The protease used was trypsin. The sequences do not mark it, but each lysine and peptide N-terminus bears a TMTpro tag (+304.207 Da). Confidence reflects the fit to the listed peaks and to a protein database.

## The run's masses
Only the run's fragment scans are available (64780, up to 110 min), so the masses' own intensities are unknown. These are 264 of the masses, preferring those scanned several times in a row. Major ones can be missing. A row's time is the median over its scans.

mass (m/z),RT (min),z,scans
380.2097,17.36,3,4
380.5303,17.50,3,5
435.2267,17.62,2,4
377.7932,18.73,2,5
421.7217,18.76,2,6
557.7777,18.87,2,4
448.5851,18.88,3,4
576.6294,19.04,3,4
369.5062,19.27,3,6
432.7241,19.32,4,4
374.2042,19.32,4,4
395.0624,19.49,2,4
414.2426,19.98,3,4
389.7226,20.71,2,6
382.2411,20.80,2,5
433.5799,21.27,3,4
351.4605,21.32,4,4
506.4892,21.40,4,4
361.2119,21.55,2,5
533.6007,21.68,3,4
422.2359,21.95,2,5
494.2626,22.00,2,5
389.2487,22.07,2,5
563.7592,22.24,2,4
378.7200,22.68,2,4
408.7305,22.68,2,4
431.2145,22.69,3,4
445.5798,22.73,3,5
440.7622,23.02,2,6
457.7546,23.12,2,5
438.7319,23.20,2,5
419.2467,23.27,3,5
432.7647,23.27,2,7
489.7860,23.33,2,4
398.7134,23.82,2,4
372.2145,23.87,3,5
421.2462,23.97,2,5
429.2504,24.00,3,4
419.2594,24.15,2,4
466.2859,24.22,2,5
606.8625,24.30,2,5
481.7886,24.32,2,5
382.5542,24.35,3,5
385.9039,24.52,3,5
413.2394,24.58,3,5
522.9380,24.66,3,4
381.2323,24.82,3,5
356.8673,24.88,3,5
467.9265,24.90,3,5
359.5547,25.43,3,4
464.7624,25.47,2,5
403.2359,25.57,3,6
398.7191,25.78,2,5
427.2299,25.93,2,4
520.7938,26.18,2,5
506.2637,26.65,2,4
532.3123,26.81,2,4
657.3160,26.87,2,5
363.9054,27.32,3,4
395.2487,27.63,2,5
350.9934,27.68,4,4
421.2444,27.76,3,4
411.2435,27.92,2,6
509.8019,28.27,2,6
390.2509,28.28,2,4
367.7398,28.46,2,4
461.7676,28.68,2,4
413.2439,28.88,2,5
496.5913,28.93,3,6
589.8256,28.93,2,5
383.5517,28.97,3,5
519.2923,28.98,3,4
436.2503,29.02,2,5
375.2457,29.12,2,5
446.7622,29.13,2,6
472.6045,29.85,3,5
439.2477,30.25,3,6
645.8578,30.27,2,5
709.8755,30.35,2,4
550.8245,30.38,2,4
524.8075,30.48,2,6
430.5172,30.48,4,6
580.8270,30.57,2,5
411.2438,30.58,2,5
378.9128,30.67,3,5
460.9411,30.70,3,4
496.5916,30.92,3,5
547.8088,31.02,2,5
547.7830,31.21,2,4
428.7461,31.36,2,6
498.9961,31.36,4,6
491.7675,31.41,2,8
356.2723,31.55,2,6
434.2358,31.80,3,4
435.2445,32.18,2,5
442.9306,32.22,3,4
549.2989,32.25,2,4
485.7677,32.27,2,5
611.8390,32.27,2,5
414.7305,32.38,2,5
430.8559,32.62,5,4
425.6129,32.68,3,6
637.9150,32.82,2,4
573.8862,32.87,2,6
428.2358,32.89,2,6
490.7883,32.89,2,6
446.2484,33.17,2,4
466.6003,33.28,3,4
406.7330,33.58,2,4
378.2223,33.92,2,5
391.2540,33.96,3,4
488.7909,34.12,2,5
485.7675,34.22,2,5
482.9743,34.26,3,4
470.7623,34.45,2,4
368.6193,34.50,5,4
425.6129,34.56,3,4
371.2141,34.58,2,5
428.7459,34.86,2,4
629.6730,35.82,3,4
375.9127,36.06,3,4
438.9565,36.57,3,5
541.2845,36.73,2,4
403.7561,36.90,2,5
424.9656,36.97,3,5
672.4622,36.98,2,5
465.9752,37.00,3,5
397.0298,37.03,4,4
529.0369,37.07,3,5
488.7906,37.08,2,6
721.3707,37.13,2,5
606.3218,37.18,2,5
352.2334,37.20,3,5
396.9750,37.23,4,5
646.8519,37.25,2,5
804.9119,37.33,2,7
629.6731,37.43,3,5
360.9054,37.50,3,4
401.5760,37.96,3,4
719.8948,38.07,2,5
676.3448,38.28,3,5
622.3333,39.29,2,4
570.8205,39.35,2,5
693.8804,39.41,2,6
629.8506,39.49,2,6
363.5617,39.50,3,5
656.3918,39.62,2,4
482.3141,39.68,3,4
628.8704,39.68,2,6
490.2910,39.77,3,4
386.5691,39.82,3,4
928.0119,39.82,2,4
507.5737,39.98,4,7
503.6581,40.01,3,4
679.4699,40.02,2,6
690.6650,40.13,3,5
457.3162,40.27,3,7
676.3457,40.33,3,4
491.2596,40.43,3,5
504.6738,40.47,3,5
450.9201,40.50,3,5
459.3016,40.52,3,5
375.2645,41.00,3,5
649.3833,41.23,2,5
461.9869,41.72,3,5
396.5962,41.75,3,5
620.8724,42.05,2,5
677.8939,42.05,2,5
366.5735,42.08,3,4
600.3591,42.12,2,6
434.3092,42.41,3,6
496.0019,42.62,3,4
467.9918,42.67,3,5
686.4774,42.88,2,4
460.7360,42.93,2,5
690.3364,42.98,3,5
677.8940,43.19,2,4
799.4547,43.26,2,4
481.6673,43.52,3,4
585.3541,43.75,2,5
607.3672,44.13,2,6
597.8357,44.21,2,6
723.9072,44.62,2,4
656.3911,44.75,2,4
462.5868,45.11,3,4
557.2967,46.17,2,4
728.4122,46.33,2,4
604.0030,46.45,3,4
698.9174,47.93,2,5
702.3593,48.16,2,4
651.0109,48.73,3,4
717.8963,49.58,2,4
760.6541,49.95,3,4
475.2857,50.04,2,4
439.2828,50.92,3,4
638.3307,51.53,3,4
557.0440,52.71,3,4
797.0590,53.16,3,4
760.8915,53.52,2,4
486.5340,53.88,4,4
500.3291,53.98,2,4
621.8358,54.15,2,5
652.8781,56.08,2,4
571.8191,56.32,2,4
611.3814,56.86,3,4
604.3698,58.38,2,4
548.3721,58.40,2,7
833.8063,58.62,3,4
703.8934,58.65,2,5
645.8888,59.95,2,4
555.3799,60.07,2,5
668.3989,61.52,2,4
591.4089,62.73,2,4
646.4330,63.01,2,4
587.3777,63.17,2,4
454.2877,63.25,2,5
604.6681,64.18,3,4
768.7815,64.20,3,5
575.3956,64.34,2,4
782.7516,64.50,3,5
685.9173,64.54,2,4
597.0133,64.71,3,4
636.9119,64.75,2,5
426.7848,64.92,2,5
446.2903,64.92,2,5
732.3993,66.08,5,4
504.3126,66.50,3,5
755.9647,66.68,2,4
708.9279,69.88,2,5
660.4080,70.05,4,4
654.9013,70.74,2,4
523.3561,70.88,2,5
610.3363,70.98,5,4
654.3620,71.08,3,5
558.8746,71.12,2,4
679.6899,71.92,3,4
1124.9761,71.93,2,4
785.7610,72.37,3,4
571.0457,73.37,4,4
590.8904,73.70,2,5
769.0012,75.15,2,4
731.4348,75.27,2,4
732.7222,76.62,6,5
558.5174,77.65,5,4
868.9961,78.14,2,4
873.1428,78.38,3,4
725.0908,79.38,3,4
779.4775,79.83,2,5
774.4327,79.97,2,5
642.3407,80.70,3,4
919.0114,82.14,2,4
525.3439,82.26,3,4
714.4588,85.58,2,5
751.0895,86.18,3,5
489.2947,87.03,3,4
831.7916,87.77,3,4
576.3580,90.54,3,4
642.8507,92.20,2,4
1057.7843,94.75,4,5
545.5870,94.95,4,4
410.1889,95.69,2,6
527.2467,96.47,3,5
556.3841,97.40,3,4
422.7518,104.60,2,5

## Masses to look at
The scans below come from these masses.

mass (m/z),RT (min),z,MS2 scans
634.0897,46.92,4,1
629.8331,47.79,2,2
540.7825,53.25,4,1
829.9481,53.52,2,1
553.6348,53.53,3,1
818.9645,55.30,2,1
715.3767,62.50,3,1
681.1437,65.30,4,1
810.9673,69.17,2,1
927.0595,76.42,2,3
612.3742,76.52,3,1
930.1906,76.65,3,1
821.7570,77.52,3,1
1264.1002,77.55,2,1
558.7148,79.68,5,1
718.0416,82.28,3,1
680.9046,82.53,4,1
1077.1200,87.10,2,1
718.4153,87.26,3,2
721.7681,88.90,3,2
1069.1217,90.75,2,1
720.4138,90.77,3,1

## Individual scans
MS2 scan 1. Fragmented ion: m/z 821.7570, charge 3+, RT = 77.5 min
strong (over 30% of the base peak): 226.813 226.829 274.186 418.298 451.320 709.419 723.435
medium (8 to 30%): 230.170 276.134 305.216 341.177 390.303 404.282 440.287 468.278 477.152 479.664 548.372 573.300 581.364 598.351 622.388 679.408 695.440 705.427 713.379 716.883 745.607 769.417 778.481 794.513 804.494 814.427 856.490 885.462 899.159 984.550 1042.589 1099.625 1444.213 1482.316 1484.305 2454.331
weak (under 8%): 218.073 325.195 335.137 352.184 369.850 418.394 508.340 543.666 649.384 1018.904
Candidates: {"YIQFQIGNYM[Oxidation]ATDM[Oxidation]K": "99%"}
Annotated peaks: 709.419 b3, 451.320 y1, 984.550 b5, 468.278 b1, 305.216 whole tag, 856.490 b4, 581.364 b2, 713.379 y3, 885.462 y5, 814.427 y4, 598.351 y2, 440.287 a1, 649.384 y3-64, 335.137 internal GNY

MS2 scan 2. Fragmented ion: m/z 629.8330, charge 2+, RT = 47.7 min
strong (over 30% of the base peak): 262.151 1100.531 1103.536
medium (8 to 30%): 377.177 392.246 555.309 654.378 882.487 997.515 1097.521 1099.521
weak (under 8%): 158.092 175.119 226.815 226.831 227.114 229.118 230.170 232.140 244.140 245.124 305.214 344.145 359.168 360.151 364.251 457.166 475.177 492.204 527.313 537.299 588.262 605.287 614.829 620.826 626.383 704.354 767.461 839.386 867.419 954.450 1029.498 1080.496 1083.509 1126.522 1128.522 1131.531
Candidates: {"SYVLDDSR": "99%"}
Annotated peaks: 262.151 y2, 377.177 y3, 997.515 b6, 654.378 b3, 555.309 b2, 882.487 b5, 392.246 b1, 175.119 y1, 245.124 y2-17, 767.461 b4, 867.419 y7, 626.383 a3, 158.092 y1-17, 620.826 p-18^2, 605.287 y5, 492.204 y4, 305.214 whole tag, 527.313 a2, 704.354 y6, 475.177 y4-17, 244.140 y2-18, 360.151 y3-17, 344.145 internal LDD, 588.262 y5-17, 537.299 b2-18, 359.168 y3-18, 364.251 a1, 229.118 internal LD

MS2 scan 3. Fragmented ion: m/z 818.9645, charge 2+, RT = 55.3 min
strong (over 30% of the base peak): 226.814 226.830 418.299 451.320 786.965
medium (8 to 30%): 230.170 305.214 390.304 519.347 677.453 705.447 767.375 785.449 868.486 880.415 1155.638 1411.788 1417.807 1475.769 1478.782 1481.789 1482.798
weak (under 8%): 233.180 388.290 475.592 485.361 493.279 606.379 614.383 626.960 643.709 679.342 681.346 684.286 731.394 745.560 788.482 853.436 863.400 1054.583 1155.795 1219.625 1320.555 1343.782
Candidates: {"ITSVM[Oxidation]GNYK": "99%"}
Annotated peaks: 786.965 p-64^2, 451.320 y1, 418.299 b1, 677.453 a4, 1155.638 y8-64, 390.304 a1, 705.447 b4, 868.486 y5-64, 305.214 whole tag, 785.449 y4, 519.347 b2, 614.383 y2, 1219.625 y8, 606.379 b3, 1054.583 y7-64, 788.482 b5-64

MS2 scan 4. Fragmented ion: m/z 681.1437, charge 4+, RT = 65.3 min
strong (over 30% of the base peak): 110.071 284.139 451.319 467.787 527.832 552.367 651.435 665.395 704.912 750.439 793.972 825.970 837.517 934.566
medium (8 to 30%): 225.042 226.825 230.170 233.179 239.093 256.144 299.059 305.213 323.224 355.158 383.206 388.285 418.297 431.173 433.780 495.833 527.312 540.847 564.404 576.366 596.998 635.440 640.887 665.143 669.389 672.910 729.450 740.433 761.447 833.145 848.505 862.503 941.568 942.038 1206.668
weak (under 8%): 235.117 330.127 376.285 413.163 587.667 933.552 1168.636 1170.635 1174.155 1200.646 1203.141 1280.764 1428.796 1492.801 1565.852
Candidates: {"LGM[Oxidation]KPGEAIEHPWVTK": "99%"}
Annotated peaks: 552.367 y2, 651.435 y3, 451.319 y1, 934.566 y5, 825.970 b10^2, 284.139 internal PW, 704.912 b8^2, 665.395 p-64^4 iso1, 467.787 y5^2, 527.832 b4^2, 837.517 y4, 110.071 imm(H), 256.144 internal PW-28, 665.143 p-64^4, 761.447 b9^2, 305.213 whole tag, 669.389 b7^2, 383.206 internal PWV, 527.312 y6-18^2, 418.297 b1, 355.158 internal PGEA, 235.117 internal HP

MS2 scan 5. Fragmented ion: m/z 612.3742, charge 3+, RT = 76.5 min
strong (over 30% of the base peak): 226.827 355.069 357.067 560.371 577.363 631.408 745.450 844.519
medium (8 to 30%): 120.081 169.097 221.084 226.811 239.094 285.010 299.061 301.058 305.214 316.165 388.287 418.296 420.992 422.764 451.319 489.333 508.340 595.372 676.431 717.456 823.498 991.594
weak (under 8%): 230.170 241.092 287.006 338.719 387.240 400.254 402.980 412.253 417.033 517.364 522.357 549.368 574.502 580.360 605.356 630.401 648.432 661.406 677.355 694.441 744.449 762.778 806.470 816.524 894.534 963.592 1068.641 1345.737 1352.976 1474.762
Candidates: none found

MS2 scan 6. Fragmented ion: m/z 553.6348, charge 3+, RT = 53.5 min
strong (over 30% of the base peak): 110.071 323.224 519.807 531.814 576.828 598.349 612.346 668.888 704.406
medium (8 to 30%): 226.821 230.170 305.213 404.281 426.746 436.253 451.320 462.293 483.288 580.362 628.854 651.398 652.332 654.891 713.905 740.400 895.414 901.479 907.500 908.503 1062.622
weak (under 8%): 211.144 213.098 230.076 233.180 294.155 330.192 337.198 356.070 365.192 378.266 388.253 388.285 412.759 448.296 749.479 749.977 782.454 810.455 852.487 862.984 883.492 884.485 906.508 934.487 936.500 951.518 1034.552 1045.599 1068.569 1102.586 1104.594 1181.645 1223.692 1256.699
Candidates: {"MSEQDLAEK": "90%"}
Annotated peaks: 895.414 b5, 451.320 y1, 651.398 y3, 436.253 b1, 580.362 y2, 652.332 b3, 305.213 whole tag

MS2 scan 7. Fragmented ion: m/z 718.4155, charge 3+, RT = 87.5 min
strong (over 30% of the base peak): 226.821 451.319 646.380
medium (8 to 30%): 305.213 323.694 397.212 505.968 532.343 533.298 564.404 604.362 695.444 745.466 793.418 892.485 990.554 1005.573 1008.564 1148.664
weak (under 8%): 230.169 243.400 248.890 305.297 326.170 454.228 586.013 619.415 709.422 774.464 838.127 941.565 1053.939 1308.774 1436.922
Candidates: {"GGNLM[Oxidation]VLPLDQMLK": "99%"}
Annotated peaks: 646.380 b4, 451.319 y1, 793.418 b5, 564.404 y2, 1148.664 y7, 533.298 b3, 892.485 b6, 1005.573 b7, 695.444 y3, 305.213 whole tag, 941.565 b7-64, 454.228 internal PLDQ, 326.170 internal PLD

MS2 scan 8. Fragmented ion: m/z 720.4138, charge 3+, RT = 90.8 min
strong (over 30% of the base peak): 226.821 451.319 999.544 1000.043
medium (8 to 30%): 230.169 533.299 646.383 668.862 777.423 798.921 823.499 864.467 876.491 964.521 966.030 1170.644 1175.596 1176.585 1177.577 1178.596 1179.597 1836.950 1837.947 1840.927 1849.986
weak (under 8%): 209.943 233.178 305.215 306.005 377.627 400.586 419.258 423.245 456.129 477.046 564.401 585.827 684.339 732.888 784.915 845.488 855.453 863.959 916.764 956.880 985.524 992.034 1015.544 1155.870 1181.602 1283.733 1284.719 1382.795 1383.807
Compared with scan 7, the neutral mass is about 5.99 Da heavier. Shared peaks include scan 7's b3, b4, y1 and y2.
Candidates: {"GGNLMVLPLDQMLK with a sodium ion in place of a proton (+21.982 Da); the site is not settled": "90%"}
Annotated peaks: 451.319 y1, 1170.644 y7, 777.423 b5, 646.383 b4, 876.491 b6, 533.299 b3, 823.499 y4, 564.401 y2, 1283.733 y8, 1383.807 y9 iso1, 585.827 y7^2, 1382.795 y9, 305.215 whole tag, 419.258 b2

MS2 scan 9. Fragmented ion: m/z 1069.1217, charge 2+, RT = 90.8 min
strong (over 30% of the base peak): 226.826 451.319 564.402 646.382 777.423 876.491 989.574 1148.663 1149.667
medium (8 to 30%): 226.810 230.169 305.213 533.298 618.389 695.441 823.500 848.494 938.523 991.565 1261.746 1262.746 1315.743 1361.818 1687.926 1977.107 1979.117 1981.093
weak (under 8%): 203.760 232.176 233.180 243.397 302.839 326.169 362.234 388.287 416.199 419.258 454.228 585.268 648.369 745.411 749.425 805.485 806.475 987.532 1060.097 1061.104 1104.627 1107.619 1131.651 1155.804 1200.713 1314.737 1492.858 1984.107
Against scan 7, this peptide measures about 16.00 Da lighter. Shared peaks include scan 7's b3, b4, y1, y2, y3 and y7. Shifted by that mass: that scan's b5 to 777.423, b6 to 876.491, b7 to 989.574.
Candidates: {"GGNLMVLPLDQMLK": "99%"}
Annotated peaks: 876.491 b6, 1149.667 y7 iso1, 989.574 b7, 1148.663 y7, 777.423 b5, 451.319 y1, 646.382 b4, 564.402 y2, 533.298 b3, 823.500 y4, 618.389 a4, 1262.746 y8 iso1, 1261.746 y8, 305.213 whole tag, 695.441 y3, 1315.743 b10 iso1, 848.494 a6, 938.523 y5, 806.475 y4-17, 362.234 b1, 585.268 internal PLDQM, 749.425 a5, 1314.737 b10, 326.169 internal PLD, 454.228 internal PLDQ, 419.258 b2, 805.485 y4-18

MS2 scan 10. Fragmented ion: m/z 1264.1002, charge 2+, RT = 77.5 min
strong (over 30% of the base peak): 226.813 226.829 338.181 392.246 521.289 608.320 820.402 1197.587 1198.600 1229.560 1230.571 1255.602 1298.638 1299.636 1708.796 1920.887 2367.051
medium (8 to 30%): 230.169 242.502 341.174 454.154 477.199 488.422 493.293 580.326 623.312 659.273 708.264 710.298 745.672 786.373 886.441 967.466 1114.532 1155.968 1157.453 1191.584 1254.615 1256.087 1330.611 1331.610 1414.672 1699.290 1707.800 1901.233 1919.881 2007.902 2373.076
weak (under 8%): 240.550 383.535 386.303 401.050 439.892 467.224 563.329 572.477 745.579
Candidates: {"SESPDFFDTPSQVYGVEYR": "99%"}
Annotated peaks: 1299.636 y11 iso1, 1298.638 y11, 608.320 b3, 820.402 b5, 521.289 b2, 1198.600 y10 iso1, 1197.587 y10, 1230.571 b8 iso1, 338.181 y2, 1229.560 b8, 392.246 b1, 786.373 y6, 967.466 b6, 493.293 a2, 1707.800 y14, 580.326 a3, 1331.610 b9 iso1, 1330.611 b9, 1919.881 y16, 623.312 y5, 1114.532 b7, 467.224 y3

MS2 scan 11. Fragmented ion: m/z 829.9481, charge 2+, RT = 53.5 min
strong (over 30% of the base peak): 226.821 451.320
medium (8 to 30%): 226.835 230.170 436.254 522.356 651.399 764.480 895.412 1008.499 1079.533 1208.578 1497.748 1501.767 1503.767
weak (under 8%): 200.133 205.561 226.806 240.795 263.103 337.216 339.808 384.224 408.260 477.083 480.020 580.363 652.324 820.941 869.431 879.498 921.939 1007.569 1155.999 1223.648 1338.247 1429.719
The same neutral mass as scan 6, in a different charge state and at about the same time. Recurring here: that scan's b1, b3, b5, y1, y2 and y3.
Candidates: {"MSEQDLAEK": "99%"}
Annotated peaks: 451.320 y1, 895.412 b5, 764.480 y4, 1008.499 b6, 651.399 y3, 436.254 b1, 1079.533 b7, 1208.578 b8, 820.941 p-18^2, 408.260 a1, 580.363 y2, 1223.648 y8, 1007.569 y6, 652.324 b3

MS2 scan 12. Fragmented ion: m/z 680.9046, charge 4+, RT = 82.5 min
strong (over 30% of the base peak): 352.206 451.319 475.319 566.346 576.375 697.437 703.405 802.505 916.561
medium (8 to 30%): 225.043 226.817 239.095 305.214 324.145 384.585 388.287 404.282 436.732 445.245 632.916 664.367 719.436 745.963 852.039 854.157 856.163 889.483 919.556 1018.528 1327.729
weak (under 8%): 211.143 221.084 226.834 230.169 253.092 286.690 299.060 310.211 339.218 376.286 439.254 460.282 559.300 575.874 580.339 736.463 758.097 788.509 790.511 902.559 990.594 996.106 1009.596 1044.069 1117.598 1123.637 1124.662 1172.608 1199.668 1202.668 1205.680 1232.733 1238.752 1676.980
Candidates: {"VAPFKIEPIVEWHDK": "99%"}
Annotated peaks: 697.437 b7^2, 566.346 y2, 576.375 b5^2, 352.206 y3^2, 703.405 y3, 451.319 y1, 802.505 b9^2, 916.561 b11^2, 475.319 b2, 404.282 b1, 632.916 b6^2, 445.245 y4^2, 889.483 y4, 305.214 whole tag, 852.039 b10^2, 745.963 b8^2, 1018.528 y5, 664.367 y8^2, 436.732 y4-17^2, 324.145 internal WH, 719.436 b4, 919.556 internal PFKIE, 1327.729 y8, 211.143 internal PI, 439.254 internal EPIV, 1117.598 y6, 376.286 a1, 253.092 internal HD, 1009.596 b12^2, 559.300 y6^2, 790.511 internal PFKI, 310.211 internal PIV, 1123.637 y13^2

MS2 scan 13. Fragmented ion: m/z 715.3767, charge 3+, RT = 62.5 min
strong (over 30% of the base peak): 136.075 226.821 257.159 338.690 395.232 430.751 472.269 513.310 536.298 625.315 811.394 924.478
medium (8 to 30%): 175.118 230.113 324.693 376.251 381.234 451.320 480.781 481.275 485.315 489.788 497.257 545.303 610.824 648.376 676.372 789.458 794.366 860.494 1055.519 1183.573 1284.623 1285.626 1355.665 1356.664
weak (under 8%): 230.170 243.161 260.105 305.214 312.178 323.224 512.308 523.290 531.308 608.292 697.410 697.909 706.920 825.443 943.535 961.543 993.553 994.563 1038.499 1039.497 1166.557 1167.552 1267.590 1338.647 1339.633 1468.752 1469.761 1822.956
Candidates: {"AHYLATQMIWQANHR": "99%"}
Annotated peaks: 513.310 b2, 338.690 b3^2, 811.394 y6, 395.232 b4^2, 472.269 b6-18^2, 430.751 b5^2, 257.159 b2^2, 136.075 imm(Y), 924.478 y7, 625.315 y5, 536.298 b7-18^2, 1055.519 y8, 545.303 b7^2, 376.251 b1, 676.372 b3, 497.257 y4, 789.458 b4, 1356.664 y11 iso1, 1285.626 y10 iso1, 1284.623 y10, 175.118 y1, 481.275 b6^2, 1183.573 y9, 1355.665 y11, 485.315 a2, 610.824 b8^2, 648.376 a3, 860.494 b5, 230.113 internal TQ, 794.366 y6-17, 312.178 y2, 305.214 whole tag, 943.535 b6-18, 608.292 y5-17, 1166.557 y9-17, 961.543 b6, 1338.647 y11-17, 1469.761 y12 iso1, 1039.497 y8-17 iso1, 1038.499 y8-17, 260.105 internal QM, 1468.752 y12, 1267.590 y10-17

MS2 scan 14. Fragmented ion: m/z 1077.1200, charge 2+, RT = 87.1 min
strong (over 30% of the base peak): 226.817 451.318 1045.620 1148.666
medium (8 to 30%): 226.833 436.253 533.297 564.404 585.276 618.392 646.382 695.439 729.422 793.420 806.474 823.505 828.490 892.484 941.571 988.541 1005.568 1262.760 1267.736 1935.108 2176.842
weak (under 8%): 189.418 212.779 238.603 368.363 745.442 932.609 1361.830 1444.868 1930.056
The same neutral mass as scan 7, at another charge and at about the same time. Shared peaks include scan 7's b4, b5, b6, b7, y1, y2, y3 and y7.
Candidates: {"GGNLM[Oxidation]VLPLDQMLK": "99%"}
Annotated peaks: 1148.666 y7, 451.318 y1, 941.571 b7-64, 1005.568 b7, 564.404 y2, 892.484 b6, 828.490 b6-64, 793.420 b5, 533.297 b3, 729.422 b5-64, 806.474 y4-17, 646.382 b4, 695.439 y3, 988.541 b7-17, 823.505 y4

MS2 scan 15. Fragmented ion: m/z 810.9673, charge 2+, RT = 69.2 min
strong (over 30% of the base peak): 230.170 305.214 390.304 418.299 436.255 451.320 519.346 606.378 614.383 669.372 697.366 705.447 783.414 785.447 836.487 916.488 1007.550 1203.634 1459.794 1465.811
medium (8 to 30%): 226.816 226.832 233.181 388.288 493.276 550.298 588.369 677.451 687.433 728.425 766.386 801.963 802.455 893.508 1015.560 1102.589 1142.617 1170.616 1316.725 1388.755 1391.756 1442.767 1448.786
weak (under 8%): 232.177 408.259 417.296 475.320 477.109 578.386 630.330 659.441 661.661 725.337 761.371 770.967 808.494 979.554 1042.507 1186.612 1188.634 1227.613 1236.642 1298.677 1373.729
Relative to scan 3, the neutral mass is about 15.99 Da lighter. Shared peaks include scan 3's b1, b2, b3, b4, y1, y2 and y4. Shifted by that mass: scan 3's y8 to 1203.634.
Candidates: {"ITSVMGNYK": "99%"}
Annotated peaks: 418.299 b1, 916.488 y5, 705.447 b4, 785.447 y4, 1203.634 y8, 451.320 y1, 390.304 a1, 606.378 b3, 836.487 b5, 305.214 whole tag, 614.383 y2, 1007.550 b7, 519.346 b2, 1102.589 y7, 728.425 y3, 1170.616 b8, 893.508 b6, 687.433 b4-18, 677.451 a4, 1015.560 y6, 588.369 b3-18, 802.455 p-17^2, 801.963 p-18^2, 1142.617 a8, 979.554 a7, 808.494 a5, 578.386 a3, 1186.612 y8-17

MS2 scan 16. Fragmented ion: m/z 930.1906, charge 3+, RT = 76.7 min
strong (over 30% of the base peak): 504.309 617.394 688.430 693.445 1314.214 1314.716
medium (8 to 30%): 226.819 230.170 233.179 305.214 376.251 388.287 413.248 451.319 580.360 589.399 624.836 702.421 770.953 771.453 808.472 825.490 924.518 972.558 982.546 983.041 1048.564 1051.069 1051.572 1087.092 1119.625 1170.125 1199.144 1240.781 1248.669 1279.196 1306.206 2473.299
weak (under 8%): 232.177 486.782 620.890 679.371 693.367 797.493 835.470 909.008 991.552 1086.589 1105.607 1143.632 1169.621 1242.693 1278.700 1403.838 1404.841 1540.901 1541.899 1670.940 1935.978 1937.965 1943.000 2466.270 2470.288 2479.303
Candidates: {"AQIAHFFEHYKDLEK": "99%"}
Annotated peaks: 688.430 b4, 693.445 y3, 504.309 b2, 617.394 b3, 451.319 y1, 825.490 b5, 1048.564 b12^2, 376.251 b1, 1170.125 b14^2 iso1, 924.518 p-17^3, 808.472 y4, 1051.572 y11^2 iso1, 771.453 y7^2 iso1, 770.953 y7^2, 1248.669 b8, 702.421 y6^2, 983.041 y10^2 iso1, 305.214 whole tag, 580.360 y2, 1087.092 y12^2 iso1, 972.558 b6, 624.836 b8^2, 1051.069 y11^2, 413.248 b5^2, 589.399 a3, 1240.781 y5, 982.546 y10^2, 1119.625 b7, 797.493 a5, 693.367 b9^2, 1169.621 b14^2, 909.008 y9^2, 1404.841 y6 iso1, 1086.589 y12^2, 1541.899 y7 iso1, 486.782 b6^2, 1540.901 y7, 1403.838 y6, 835.470 y8^2, 620.890 y5^2

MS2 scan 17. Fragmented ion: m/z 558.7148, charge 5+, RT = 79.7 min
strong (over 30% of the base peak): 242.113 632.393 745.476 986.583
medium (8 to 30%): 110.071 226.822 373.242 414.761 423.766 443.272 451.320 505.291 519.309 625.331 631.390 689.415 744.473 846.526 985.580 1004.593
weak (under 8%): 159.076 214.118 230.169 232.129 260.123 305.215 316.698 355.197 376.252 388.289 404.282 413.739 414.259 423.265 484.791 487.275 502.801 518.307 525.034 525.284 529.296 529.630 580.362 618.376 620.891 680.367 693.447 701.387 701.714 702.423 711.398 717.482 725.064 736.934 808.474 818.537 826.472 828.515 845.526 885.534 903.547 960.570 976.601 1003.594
Against scan 16, the neutral mass is about 0.99 Da heavier. Recurring here: scan 16's b1, y1, y2, y3, y4, y5^2 and y6^2. Moved by the same mass, divided by the ion's charge: scan 16's b2 to 505.291, b3 to 618.376, b4 to 689.415, b5 to 826.472, b5^2 to 413.739.
Candidates: {"AQ[Deamidated]IAHFFEHYKDLEK": "90%"}
Annotated peaks: 110.071 imm(H), 505.291 b2, 689.415 b4, 451.320 y1, 625.331 b8^2, 580.362 y2, 413.739 b5^2, 618.376 b3, 620.891 y5^2, 376.252 b1, 305.215 whole tag, 702.423 y6^2, 414.259 y5^3, 487.275 b6^2, 808.474 y4, 693.447 y3, 826.472 b5

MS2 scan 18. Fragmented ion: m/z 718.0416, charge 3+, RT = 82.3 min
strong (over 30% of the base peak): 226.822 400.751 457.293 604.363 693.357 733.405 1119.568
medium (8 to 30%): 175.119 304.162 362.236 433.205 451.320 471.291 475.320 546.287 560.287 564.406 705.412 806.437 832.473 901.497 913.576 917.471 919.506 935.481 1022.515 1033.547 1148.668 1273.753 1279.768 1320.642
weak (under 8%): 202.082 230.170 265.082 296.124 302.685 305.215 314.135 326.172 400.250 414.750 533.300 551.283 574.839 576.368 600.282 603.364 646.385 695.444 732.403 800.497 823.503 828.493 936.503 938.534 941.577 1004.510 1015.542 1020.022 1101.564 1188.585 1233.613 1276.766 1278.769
Candidates: {"GLEEVSNPSELFLEER": "99%"}
Annotated peaks: 733.405 b4, 1119.568 y9, 604.363 b3, 693.357 y5, 475.320 b2, 1022.515 y8, 806.437 y6, 832.473 b5, 935.481 y7, 546.287 y4, 919.506 b6, 304.162 y2, 1033.547 b7, 901.497 b6-18, 560.287 y9^2, 705.412 a4, 1320.642 y11, 917.471 y7-18, 433.205 y3, 175.119 y1, 362.236 b1, 296.124 internal PSE-18, 1101.564 y9-18, 1233.613 y10, 314.135 internal PSE, 1004.510 y8-18, 305.215 whole tag, 202.082 internal SN, 576.368 a3, 551.283 y9-18^2, 1015.542 b7-18

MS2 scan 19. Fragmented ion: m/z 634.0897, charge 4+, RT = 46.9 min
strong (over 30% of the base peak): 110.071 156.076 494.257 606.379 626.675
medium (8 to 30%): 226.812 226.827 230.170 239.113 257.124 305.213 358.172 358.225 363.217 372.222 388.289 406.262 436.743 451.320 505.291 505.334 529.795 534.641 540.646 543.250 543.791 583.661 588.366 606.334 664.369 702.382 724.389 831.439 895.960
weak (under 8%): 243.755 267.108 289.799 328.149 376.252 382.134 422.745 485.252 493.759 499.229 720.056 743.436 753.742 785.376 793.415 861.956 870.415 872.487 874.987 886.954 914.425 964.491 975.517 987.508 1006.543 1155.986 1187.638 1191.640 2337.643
Candidates: {"TVTHEDVTKEELGGATTH": "99%"}
Annotated peaks: 494.257 b6^2, 156.076 y1, 110.071 imm(H), 606.379 b3, 626.675 b11^3, 372.222 b4^2, 702.382 b14^3, 583.661 b10^3, 257.124 y2, 436.743 b5^2, 543.250 y6, 724.389 y11^2, 505.334 b2, 540.646 b9^3, 588.366 b3-18, 543.791 b7^2, 406.262 b1, 895.960 y14^2, 305.213 whole tag, 831.439 y13^2, 239.113 y2-18, 363.217 b4-18^2, 664.369 b12^3, 358.172 y3, 987.508 b6, 886.954 y14-18^2, 914.425 y9, 743.436 b4, 874.987 b10^2, 785.376 y8, 485.252 b6-18^2, 872.487 b5, 382.134 internal HED, 267.108 internal HE, 964.491 y15^2

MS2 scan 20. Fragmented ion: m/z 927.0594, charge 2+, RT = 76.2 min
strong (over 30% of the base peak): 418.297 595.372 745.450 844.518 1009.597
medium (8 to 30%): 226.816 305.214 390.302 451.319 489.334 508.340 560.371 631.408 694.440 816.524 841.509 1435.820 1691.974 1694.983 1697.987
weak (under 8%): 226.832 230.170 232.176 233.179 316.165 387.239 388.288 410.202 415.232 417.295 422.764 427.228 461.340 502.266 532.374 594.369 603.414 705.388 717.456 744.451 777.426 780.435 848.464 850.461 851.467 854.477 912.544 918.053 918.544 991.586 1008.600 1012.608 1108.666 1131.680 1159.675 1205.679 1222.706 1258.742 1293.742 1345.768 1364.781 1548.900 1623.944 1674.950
Candidates: {"IAAANVPAFVSGK": "99%"}
Annotated peaks: 1009.597 y7, 844.518 b6, 745.450 b5, 418.297 b1, 595.372 y3, 489.334 b2, 560.371 b3, 631.408 b4, 508.340 y2, 390.302 a1, 694.440 y4, 816.524 a6, 841.509 y5, 305.214 whole tag, 1435.820 y12, 451.319 y1, 1108.666 y8, 1222.706 y9, 1293.742 y10, 918.544 p-17^2, 717.456 a5, 1364.781 y11, 1258.742 b10, 1012.608 b8, 1159.675 b9, 912.544 y6, 316.165 internal PAF, 991.586 y7-18, 918.053 p-18^2, 603.414 a4, 532.374 a3, 415.232 internal VPAF, 1345.768 b11, 1131.680 a9, 461.340 a2, 502.266 internal PAFVS, 1205.679 y9-17

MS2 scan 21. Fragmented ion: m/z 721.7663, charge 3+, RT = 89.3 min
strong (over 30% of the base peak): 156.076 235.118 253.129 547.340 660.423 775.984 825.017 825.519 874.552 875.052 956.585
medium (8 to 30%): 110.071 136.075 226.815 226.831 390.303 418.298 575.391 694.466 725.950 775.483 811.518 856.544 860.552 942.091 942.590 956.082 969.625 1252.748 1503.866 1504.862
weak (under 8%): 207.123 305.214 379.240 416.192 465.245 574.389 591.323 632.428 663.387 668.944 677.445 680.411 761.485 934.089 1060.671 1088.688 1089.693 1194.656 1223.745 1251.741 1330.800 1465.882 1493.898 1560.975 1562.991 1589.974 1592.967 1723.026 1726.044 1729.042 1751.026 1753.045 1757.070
Candidates: {"IEIPVLPLRDVVVYPH": "99%"}
Annotated peaks: 875.052 b13^2 iso1, 825.519 b12^2 iso1, 253.129 y2, 874.552 b13^2, 825.017 b12^2, 156.076 y1, 235.118 y2-18, 660.423 b3, 775.984 b11^2 iso1, 547.340 b2, 775.483 b11^2, 956.082 b14^2, 418.298 b1, 136.075 imm(Y), 725.950 b10^2, 110.071 imm(H), 1504.862 y13 iso1, 969.625 b6, 856.544 b5, 1503.866 y13, 390.303 a1, 416.192 y3, 305.214 whole tag, 1194.656 y10, 680.411 internal PLRDVV, 632.428 a3

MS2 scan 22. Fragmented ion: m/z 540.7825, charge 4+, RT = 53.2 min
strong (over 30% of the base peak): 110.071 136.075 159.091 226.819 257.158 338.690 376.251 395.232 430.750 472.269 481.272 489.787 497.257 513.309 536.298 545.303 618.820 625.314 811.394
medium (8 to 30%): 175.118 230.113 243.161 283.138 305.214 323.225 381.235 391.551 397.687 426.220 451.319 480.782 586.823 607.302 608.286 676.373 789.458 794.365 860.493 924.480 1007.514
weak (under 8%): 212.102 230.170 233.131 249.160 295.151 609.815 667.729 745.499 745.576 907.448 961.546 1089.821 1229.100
Against scan 13, this peptide measures about 15.99 Da heavier. The peaks in common include scan 13's b6, b6^2, b7^2, y1, y4, y5, y6 and y7. Shifted by that mass, divided by the ion's charge: scan 13's b8^2 to 618.820.
Candidates: {"AHYLATQM[Oxidation]IWQANHR": "99%"}
Annotated peaks: 625.314 y5, 472.269 b6-18^2, 811.394 y6, 430.750 b5^2, 338.690 b3^2, 513.309 b2, 395.232 b4^2, 376.251 b1, 545.303 b7^2, 159.091 imm(W), 497.257 y4, 536.298 b7-18^2, 136.075 imm(Y), 257.158 b2^2, 481.272 b6^2, 110.071 imm(H), 618.820 b8^2, 175.118 y1, 608.286 y5-17, 676.373 b3, 794.365 y6-17, 789.458 b4, 924.480 y7, 860.493 b5, 305.214 whole tag, 426.220 y3, 397.687 y6-17^2, 1007.514 y8-64, 230.113 internal TQ, 609.815 b8-18^2, 907.448 y7-17, 212.102 internal TQ-18, 961.546 b6, 295.151 y2-17

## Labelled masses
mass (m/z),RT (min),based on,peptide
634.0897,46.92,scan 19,TVTHEDVTKEELGGATTH
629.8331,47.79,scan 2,SYVLDDSR
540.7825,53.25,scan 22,AHYLATQM[Oxidation]IWQANHR
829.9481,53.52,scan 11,MSEQDLAEK
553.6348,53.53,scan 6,MSEQDLAEK
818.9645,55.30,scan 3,ITSVM[Oxidation]GNYK
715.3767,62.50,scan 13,AHYLATQMIWQANHR
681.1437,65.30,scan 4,LGM[Oxidation]KPGEAIEHPWVTK
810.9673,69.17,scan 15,ITSVMGNYK
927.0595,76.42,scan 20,IAAANVPAFVSGK
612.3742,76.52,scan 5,unlabelled
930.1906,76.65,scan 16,AQIAHFFEHYKDLEK
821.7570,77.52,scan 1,YIQFQIGNYM[Oxidation]ATDM[Oxidation]K
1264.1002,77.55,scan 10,SESPDFFDTPSQVYGVEYR
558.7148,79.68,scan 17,AQ[Deamidated]IAHFFEHYKDLEK
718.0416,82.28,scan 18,GLEEVSNPSELFLEER
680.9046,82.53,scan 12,VAPFKIEPIVEWHDK
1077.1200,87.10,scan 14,GGNLM[Oxidation]VLPLDQMLK
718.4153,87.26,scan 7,GGNLM[Oxidation]VLPLDQMLK
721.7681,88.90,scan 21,IEIPVLPLRDVVVYPH
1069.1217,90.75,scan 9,GGNLMVLPLDQMLK
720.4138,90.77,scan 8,"GGNLMVLPLDQMLK and a sodium ion in place of a proton (+21.982 Da), position not fixed by the fragments"